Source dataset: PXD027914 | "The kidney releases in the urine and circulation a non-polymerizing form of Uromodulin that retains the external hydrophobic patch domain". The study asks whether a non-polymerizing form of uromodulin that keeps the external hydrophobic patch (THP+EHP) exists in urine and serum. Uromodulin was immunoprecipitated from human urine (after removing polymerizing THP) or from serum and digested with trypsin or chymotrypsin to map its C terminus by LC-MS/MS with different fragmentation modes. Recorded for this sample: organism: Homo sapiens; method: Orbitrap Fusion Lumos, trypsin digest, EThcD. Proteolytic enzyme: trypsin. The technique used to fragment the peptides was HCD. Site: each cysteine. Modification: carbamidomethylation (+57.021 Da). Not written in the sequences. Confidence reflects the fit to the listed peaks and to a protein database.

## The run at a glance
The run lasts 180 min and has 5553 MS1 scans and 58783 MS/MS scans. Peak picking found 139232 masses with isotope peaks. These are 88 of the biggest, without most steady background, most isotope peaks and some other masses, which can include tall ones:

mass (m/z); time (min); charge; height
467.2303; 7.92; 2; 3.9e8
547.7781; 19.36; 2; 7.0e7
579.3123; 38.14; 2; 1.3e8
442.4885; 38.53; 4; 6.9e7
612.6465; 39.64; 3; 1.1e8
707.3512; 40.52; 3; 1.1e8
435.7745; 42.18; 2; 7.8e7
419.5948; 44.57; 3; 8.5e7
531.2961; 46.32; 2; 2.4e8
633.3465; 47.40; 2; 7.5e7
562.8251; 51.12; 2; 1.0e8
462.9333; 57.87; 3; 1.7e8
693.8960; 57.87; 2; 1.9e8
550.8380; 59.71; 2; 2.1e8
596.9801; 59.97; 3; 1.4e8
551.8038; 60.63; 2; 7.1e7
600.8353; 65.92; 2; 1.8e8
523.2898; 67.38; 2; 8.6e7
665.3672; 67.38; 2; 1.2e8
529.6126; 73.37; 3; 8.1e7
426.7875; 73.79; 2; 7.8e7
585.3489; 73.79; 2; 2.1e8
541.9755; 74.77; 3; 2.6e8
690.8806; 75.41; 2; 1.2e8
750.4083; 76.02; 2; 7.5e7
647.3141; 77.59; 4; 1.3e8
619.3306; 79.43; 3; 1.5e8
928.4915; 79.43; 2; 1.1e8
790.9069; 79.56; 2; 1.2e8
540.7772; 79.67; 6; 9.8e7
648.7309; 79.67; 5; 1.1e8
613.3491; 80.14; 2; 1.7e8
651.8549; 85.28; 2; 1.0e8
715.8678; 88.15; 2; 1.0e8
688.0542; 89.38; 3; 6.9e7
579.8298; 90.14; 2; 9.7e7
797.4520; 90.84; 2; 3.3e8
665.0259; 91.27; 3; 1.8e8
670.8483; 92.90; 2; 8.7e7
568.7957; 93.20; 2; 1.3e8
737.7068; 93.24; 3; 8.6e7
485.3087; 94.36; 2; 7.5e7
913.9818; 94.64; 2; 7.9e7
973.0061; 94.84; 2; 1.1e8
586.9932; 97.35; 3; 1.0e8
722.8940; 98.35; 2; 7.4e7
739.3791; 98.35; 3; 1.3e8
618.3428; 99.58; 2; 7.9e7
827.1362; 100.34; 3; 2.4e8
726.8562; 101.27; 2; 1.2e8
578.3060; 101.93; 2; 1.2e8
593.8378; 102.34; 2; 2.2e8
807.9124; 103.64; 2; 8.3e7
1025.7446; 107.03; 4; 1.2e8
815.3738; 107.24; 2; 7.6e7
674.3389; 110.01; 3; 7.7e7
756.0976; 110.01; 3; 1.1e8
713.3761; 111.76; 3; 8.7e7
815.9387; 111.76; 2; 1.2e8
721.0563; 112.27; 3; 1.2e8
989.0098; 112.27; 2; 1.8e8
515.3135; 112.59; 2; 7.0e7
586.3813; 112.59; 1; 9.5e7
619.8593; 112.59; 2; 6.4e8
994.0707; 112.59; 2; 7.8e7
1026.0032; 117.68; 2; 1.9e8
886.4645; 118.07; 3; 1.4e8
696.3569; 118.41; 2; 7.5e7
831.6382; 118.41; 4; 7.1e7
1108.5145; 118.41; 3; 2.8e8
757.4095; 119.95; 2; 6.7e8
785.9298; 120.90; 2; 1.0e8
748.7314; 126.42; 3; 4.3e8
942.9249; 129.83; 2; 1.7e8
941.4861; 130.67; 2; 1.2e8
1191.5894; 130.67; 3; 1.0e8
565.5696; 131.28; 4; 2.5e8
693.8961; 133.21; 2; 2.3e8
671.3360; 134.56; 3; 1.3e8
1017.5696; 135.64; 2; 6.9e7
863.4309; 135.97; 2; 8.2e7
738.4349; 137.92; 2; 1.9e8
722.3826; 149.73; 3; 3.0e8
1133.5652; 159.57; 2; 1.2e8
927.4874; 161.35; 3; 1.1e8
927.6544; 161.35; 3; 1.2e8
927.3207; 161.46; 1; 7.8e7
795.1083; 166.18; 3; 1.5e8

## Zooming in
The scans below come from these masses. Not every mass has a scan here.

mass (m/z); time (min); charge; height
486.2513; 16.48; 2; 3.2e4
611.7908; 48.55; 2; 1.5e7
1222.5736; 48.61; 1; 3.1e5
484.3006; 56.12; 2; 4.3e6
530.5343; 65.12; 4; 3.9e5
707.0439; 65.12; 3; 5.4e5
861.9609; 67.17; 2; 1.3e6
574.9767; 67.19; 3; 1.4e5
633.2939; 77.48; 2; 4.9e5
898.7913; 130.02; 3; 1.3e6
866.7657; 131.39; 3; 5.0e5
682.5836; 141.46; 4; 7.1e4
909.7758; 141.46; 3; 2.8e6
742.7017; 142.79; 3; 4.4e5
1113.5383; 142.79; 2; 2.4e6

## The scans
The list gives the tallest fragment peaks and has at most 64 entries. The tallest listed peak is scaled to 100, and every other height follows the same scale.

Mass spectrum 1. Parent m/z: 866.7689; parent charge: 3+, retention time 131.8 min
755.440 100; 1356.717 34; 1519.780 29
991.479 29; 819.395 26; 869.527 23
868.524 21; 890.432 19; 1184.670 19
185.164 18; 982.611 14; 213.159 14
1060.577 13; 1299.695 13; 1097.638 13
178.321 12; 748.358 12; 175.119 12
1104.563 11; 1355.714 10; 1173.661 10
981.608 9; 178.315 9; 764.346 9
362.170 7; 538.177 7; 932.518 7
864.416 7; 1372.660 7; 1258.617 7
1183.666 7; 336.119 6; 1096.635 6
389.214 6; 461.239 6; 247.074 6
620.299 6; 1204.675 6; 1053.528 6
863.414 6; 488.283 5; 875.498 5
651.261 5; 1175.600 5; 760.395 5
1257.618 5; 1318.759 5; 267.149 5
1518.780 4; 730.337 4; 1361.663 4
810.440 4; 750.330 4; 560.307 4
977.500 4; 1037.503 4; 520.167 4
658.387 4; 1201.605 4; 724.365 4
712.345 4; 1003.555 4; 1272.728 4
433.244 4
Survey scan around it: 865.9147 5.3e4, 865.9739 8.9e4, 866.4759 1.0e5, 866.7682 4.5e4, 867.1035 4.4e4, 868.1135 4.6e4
Interpreted peaks:
y1+ 175.119
a2+ 267.149
y5+ 620.299
b7+ 724.365
y6+ 748.358
y7+ 819.395
y8+ 890.432
y9+ 991.479
b10+ 1037.503
y10+ 1104.563
y11+ 1175.600
y13+ 1361.663
Putative peptide: FFSGALTGQQTVDAALTAAQNTTER
Estimated confidence: very likely, 90%
Probably co-isolated: LVYGDSDLLPGLVVDR [z=2] - b2+ 213.159, y3+ 389.214, b4+ 433.244, y4+ 488.283, y6+ 658.387, b7+ 750.330, y7+ 755.440, b8+ 863.414, y8+ 868.524, y9+ 981.608, y10+ 1096.635, y11+ 1183.666, y13+ 1355.714, y14+ 1518.780

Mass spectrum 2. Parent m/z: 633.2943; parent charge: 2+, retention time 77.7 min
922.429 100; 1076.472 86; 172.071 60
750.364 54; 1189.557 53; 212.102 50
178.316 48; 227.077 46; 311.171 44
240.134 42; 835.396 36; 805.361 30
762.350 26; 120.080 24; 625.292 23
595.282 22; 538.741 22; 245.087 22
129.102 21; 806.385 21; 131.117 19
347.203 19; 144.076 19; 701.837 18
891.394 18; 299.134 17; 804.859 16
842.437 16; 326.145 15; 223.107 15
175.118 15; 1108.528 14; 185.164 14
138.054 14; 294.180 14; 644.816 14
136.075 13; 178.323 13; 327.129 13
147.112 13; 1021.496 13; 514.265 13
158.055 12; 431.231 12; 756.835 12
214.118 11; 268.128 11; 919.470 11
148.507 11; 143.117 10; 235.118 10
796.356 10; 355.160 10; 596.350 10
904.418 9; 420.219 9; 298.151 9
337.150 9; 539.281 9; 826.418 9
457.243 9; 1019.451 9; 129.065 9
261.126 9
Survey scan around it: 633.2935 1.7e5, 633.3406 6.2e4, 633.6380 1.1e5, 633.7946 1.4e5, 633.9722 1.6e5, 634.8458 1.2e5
Interpreted peaks:
Imm-F 120.080
y1-H2O+ 129.102
Imm-Y 136.075
y1+ 147.112
b1+ 158.055
b2-H2O+ 227.077
b2+ 245.087
y2+ 294.180
b3-H2O+ 326.145
b3-NH3+ 327.129
y3+ 457.243
y4+ 514.265
y7+ 835.396
y8-H2O+ 904.418
y8+ 922.429
y9+ 1021.496
y10+ 1108.528
Putative peptide: [+43.0058]-NSVSGTYGYFK
Estimated confidence: very likely, 85%

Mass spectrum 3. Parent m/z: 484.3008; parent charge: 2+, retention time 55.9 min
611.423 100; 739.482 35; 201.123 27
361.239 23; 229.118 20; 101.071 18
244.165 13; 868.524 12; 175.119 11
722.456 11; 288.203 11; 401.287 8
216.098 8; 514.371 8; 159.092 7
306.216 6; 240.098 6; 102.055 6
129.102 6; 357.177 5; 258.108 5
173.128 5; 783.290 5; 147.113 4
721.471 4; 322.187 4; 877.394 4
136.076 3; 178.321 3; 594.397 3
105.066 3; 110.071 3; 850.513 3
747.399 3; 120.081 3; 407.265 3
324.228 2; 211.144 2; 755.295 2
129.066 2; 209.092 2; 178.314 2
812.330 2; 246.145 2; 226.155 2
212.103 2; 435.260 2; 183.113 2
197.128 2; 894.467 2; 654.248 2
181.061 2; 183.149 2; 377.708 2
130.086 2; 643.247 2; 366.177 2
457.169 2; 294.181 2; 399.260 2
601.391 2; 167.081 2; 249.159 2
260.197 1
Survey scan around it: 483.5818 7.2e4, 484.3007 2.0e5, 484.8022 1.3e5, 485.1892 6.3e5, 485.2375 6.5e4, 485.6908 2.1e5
Interpreted peaks:
Imm-Q 101.071
Imm-E 102.055
y1+ 175.119
internal-PL-CO 183.149
a2+ 201.123
internal-PL 211.144
b2+ 229.118
internal-EQ-H2O 240.098
internal-EQ 258.108
y2+ 288.203
y5++ 306.216
internal-PLL 324.228
b3+ 357.177
y3+ 401.287
y4+ 514.371
y5-NH3+ 594.397
y5+ 611.423
y6-NH3+ 722.456
y6+ 739.482
y7-H2O+ 850.513
y7+ 868.524
Putative peptide: VEQPLLLR
Estimated confidence: near certain, 99%

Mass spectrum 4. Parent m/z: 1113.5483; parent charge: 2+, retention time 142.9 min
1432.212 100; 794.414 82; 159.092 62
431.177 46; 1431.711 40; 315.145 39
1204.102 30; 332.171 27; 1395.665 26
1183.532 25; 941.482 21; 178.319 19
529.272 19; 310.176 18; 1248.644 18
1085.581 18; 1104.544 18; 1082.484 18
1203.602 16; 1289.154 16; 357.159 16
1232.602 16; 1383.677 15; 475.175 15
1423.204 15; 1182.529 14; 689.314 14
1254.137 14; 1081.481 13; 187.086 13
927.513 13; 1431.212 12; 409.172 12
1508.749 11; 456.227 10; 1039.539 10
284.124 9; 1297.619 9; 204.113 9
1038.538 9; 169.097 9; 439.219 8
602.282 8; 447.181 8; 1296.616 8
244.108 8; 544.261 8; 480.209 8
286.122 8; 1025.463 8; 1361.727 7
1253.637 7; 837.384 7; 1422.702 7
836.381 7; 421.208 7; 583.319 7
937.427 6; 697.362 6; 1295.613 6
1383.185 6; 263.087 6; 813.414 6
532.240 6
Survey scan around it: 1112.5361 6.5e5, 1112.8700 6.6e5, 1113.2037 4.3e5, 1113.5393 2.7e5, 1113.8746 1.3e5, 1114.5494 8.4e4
Interpreted peaks:
Imm-W 159.092
y4+ 529.272
y9-NH3++ 544.261
y6+ 697.362
y7+ 794.414
b7-H2O+ 813.414
y8+ 941.482
y9+ 1104.544
y10+ 1232.602
y11+ 1395.665
y12+ 1508.749
Putative peptide: TLSETWLYQYFPPAPEQR
Estimated confidence: very likely, 90%

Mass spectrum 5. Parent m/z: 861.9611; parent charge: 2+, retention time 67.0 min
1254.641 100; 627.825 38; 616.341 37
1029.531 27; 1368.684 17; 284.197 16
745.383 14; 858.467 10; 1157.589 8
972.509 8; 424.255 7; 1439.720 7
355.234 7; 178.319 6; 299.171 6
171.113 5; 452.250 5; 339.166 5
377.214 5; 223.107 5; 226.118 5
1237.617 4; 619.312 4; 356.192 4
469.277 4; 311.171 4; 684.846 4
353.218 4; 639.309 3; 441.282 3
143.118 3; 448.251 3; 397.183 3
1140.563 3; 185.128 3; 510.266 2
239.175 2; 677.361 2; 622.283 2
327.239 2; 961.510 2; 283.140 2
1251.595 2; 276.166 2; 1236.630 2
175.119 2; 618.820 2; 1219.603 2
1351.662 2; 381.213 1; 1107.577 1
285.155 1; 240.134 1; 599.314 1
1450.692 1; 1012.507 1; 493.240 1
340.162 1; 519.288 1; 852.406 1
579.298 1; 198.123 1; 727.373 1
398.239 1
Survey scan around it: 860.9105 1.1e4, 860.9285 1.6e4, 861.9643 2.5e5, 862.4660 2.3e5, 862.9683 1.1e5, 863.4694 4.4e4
Interpreted peaks:
a2+ 143.118
b2+ 171.113
y1+ 175.119
internal-LA 185.128
internal-PQ-CO 198.123
internal-PQ 226.118
internal-PAA 240.134
y2+ 276.166
internal-ANP 283.140
b3+ 284.197
internal-GNL 285.155
internal-LAN 299.171
a4+ 327.239
internal-NPQ 340.162
b4+ 355.234
y3+ 377.214
internal-NPQG 397.183
a5+ 441.282
y4+ 448.251
b5-NH3+ 452.250
b5+ 469.277
internal-PQGNL 510.266
y5+ 519.288
y11++ 579.298
y6-NH3+ 599.314
y6+ 616.341
y12-H2O++ 618.820
y12-NH3++ 619.312
y12++ 627.825
internal-PQGNLE 639.309
b7-NH3+ 677.361
y13++ 684.846
y7-H2O+ 727.373
y7+ 745.383
y8+ 858.467
b10-NH3+ 961.510
y9+ 972.509
y10-NH3+ 1012.507
y10+ 1029.531
b11+ 1107.577
y11-NH3+ 1140.563
y11+ 1157.589
y12-H2O+ 1236.630
y12-NH3+ 1237.617
y12+ 1254.641
y13-NH3+ 1351.662
y13+ 1368.684
y14+ 1439.720
Putative peptide: GILANPQGNLEPAATTR
Estimated confidence: near certain, 99%

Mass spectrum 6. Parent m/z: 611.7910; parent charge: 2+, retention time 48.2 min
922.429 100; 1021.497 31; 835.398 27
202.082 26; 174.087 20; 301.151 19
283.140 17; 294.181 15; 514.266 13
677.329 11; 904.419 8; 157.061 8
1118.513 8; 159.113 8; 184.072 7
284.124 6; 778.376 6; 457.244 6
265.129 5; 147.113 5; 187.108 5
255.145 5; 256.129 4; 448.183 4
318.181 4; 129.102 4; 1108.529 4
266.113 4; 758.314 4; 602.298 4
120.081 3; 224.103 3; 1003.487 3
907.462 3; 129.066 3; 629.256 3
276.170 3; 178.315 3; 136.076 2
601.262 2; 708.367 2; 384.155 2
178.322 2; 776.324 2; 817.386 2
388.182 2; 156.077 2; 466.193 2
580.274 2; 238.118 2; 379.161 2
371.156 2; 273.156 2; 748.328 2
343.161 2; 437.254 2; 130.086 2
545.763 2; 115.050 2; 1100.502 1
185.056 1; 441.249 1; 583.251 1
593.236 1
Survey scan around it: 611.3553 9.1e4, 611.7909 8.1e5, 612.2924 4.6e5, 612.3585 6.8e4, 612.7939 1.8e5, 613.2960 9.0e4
Compared with scan 2, this peptide measures about 43.01 Da lighter. Shared peaks include that scan's y1+, y2+, y3+, y4+, y7+, y8+, y9+ and y10+. Moved by the same mass: scan 2's b2+ to 202.082.
Interpreted peaks:
Imm-F 120.081
y1-H2O+ 129.102
y1-NH3+ 130.086
Imm-Y 136.076
y1+ 147.113
internal-SV-CO 159.113
a2+ 174.087
b2-H2O+ 184.072
b2-NH3+ 185.056
internal-SV 187.108
b2+ 202.082
a3+ 273.156
y2-H2O+ 276.170
b3-H2O+ 283.140
b3-NH3+ 284.124
y2+ 294.181
b3+ 301.151
b4-NH3+ 371.156
internal-GTYG 379.161
internal-YGY 384.155
b4+ 388.182
y3+ 457.244
y4+ 514.266
y10-H2O++ 545.763
y5+ 677.329
b8-H2O+ 748.328
y6+ 778.376
y7-H2O+ 817.386
y7+ 835.398
y8-H2O+ 904.419
y8+ 922.429
y9-H2O+ 1003.487
y9+ 1021.497
y10+ 1108.529
Putative peptide: NSVSGTYGYFK
Estimated confidence: near certain, 99%

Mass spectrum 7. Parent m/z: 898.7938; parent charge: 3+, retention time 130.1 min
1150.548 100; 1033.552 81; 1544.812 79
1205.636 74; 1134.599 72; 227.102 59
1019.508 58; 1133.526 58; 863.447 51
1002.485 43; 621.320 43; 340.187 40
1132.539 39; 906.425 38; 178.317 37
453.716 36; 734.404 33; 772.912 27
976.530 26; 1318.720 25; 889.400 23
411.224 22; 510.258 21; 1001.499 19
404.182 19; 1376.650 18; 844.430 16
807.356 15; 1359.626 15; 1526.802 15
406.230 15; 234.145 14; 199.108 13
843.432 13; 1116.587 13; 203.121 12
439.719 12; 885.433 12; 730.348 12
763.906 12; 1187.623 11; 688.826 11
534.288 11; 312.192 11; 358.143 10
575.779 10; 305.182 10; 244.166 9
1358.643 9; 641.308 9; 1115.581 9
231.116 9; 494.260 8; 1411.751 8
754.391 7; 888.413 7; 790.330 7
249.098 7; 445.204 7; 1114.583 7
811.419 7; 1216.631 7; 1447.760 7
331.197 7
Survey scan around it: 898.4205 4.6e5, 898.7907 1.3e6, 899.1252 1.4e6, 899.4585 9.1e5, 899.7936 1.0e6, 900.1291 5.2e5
Interpreted peaks:
internal-PE-CO 199.108
internal-PE 227.102
y2+ 234.145
b2-NH3+ 249.098
y3+ 305.182
internal-PEI 340.187
internal-MPE 358.143
b7++ 404.182
y4+ 406.230
internal-PEIA 411.224
b8-NH3++ 445.204
b8++ 453.716
b9++ 510.258
y5+ 534.288
b10++ 575.779
y6+ 621.320
internal-PGCINV 641.308
b12++ 688.826
y7+ 734.404
y15-H2O++ 763.906
y15++ 772.912
b7-NH3+ 790.330
b7+ 807.356
y8+ 863.447
b8-H2O+ 888.413
b8-NH3+ 889.400
b8+ 906.425
y9+ 976.530
b9-H2O+ 1001.499
b9-NH3+ 1002.485
b9+ 1019.508
y10+ 1033.552
y11-H2O+ 1116.587
b10-H2O+ 1132.539
b10-NH3+ 1133.526
y11+ 1134.599
b10+ 1150.548
y12-H2O+ 1187.623
y12+ 1205.636
y13+ 1318.720
b12-H2O+ 1358.643
b12-NH3+ 1359.626
b12+ 1376.650
y14+ 1447.760
y15-H2O+ 1526.802
y15+ 1544.812
Putative peptide: QHPGCINVLMPEIATGLELSQTASK
Estimated confidence: near certain, 99%

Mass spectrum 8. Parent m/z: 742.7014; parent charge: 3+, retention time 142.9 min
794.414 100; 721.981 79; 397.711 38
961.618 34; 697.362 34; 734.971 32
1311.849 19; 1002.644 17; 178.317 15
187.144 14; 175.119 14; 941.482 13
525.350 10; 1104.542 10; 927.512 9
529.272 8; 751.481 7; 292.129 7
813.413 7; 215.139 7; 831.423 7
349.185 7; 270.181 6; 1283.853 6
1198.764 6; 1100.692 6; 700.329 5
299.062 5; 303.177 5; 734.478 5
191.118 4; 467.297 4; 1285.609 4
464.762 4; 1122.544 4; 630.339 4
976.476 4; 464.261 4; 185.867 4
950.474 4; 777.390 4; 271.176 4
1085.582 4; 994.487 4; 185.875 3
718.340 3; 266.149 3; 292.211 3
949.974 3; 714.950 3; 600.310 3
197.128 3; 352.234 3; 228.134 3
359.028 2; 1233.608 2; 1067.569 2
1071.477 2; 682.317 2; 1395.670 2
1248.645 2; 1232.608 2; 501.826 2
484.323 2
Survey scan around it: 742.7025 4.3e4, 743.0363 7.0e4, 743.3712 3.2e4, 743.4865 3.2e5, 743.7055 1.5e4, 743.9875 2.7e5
The same neutral mass as scan 4, at another charge and at about the same time. The peaks in common include scan 4's y4+, y6+, y7+, y8+, y9+, y10+ and y11+.
Interpreted peaks:
y1+ 175.119
a2+ 187.144
b2-H2O+ 197.128
b2+ 215.139
internal-PPA 266.149
internal-YQ 292.129
y2+ 303.177
y6++ 349.185
y7++ 397.711
y4+ 529.272
y5+ 600.310
y6+ 697.362
b6-H2O+ 700.329
b6+ 718.340
y7-NH3+ 777.390
y7+ 794.414
b7-H2O+ 813.413
b7+ 831.423
y8+ 941.482
b8-H2O+ 976.476
b8+ 994.487
y9+ 1104.542
b9+ 1122.544
y10+ 1232.608
y10+ iso1 1233.608
b10+ 1285.609
y11+ 1395.670
Putative peptide: TLSETWLYQYFPPAPEQR
Estimated confidence: near certain, 99%

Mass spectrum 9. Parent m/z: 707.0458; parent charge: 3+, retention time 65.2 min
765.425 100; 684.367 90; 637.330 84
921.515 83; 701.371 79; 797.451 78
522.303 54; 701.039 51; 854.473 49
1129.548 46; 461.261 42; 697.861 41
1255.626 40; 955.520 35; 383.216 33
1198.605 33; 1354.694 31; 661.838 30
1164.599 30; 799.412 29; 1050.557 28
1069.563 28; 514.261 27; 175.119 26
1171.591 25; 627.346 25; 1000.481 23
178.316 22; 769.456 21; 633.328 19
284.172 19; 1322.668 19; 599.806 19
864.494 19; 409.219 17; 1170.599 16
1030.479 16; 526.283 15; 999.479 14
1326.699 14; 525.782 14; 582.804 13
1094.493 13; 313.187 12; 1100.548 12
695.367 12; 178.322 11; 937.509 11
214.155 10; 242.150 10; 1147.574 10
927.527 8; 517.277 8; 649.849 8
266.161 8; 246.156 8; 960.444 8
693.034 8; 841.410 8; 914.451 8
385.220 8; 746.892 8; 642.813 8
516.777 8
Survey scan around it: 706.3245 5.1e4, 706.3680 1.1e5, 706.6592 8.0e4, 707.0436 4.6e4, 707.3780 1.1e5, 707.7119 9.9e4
Interpreted peaks:
y1+ 175.119
y2+ 246.156
y6++ 383.216
b3+ 385.220
y3+ 409.219
y8++ 461.261
b4+ 514.261
y9-H2O++ 516.777
y9-H2O++ iso1 517.277
y4+ 522.303
y9++ 525.782
b10-H2O++ 526.283
y10++ 582.804
b11++ 599.806
b5+ 627.346
y11++ 633.328
y5+ 637.330
y12++ 661.838
b6+ 684.367
p-H2O+++ 701.039
p-NH3+++ 701.371
y14++ 746.892
y6+ 765.425
a7+ 769.456
b7+ 797.451
b15++ 799.412
b8+ 854.473
y7+ 864.494
y8+ 921.515
a9+ 927.527
b9-H2O+ 937.509
b9+ 955.520
y9+ 1050.557
b10+ 1069.563
y10-NH3+ 1147.574
y10+ 1164.599
b11+ 1198.605
b12+ 1255.626
y12+ 1322.668
a13+ 1326.699
b13+ 1354.694
Putative peptide: RVEELGIGTNEGVKDLYAR
Estimated confidence: near certain, 99%

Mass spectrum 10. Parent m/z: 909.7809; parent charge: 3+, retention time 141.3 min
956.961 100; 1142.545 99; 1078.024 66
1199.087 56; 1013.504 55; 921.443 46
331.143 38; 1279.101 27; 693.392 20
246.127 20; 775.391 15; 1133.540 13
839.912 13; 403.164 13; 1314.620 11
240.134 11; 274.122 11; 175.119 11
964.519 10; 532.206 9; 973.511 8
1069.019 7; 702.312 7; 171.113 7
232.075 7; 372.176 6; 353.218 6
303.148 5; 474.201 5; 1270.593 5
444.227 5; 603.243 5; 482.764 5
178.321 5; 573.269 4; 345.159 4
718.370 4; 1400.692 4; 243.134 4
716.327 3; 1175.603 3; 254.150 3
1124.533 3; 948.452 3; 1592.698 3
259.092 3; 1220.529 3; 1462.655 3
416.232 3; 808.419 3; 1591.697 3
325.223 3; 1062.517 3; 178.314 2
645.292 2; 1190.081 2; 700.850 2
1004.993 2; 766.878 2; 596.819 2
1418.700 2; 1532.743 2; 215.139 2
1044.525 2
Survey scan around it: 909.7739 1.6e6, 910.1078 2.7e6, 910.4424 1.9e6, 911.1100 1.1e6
Interpreted peaks:
b2+ 171.113
y1+ 175.119
internal-LE-CO 215.139
internal-AC 232.075
internal-LE 243.134
internal-CL-CO 246.127
internal-EE 259.092
internal-CL 274.122
a3+ 303.148
b3+ 331.143
internal-ACL 345.159
internal-LEE 372.176
internal-CLE 403.164
a4+ 416.232
b4+ 444.227
internal-ACLE 474.201
y7++ 482.764
internal-CLEE 532.206
b5+ 573.269
y9++ 596.819
y5+ 693.392
b6+ 702.312
y11++ 718.370
y12-NH3++ 766.878
y12++ 775.391
y6+ 808.419
y13++ 839.912
y14++ 921.443
y15-NH3++ 948.452
y15++ 956.961
y7+ 964.519
y16-NH3++ 1004.993
y16++ 1013.504
y8-NH3+ 1062.517
y17-H2O++ 1069.019
y17++ 1078.024
y18-H2O++ 1133.540
y18++ 1142.545
y9-NH3+ 1175.603
y19-H2O++ 1190.081
y19++ 1199.087
y20-NH3++ 1270.593
y20++ 1279.101
y21++ 1314.620
y11-NH3+ 1418.700
y12-NH3+ 1532.743
Putative peptide: VACLEEIAYENGWIDRDYLLER
Estimated confidence: very likely, 90%

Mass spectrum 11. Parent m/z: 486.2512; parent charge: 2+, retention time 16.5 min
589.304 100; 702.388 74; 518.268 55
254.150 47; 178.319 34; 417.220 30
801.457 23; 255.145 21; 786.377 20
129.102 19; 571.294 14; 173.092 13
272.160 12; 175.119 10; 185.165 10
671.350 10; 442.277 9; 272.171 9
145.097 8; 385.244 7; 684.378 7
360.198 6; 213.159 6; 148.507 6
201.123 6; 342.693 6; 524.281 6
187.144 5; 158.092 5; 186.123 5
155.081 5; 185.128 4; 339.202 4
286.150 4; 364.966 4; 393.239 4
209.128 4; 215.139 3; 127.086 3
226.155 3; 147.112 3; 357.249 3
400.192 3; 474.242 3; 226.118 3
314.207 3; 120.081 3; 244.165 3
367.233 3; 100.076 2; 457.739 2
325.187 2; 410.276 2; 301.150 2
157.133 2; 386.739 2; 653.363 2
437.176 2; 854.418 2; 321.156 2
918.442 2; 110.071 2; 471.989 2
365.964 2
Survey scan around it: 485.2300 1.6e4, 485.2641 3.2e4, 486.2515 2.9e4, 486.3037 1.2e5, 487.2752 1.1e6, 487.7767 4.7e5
Interpreted peaks:
Imm-F 120.081
y1-NH3+ 158.092
y1+ 175.119
b2+ 186.123
b3+ 301.150
y2-NH3+ 321.156
y7++ 457.739
y4+ 524.281
y5+ 671.350
y6+ 786.377
Putative peptide: GKDFSVYR
Estimated confidence: very likely, 85%

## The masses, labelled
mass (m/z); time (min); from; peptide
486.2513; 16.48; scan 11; GKDFSVYR
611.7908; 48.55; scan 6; NSVSGTYGYFK
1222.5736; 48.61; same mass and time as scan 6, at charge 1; NSVSGTYGYFK
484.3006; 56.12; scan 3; VEQPLLLR
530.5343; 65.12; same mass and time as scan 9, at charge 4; RVEELGIGTNEGVKDLYAR
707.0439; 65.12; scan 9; RVEELGIGTNEGVKDLYAR
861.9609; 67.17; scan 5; GILANPQGNLEPAATTR
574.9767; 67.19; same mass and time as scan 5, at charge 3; GILANPQGNLEPAATTR
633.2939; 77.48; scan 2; [+43.0058]-NSVSGTYGYFK
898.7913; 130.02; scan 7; QHPGCINVLMPEIATGLELSQTASK
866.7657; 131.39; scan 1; FFSGALTGQQTVDAALTAAQNTTER
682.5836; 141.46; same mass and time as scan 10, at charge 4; VACLEEIAYENGWIDRDYLLER
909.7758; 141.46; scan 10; VACLEEIAYENGWIDRDYLLER
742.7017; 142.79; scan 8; TLSETWLYQYFPPAPEQR
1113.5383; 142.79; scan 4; TLSETWLYQYFPPAPEQR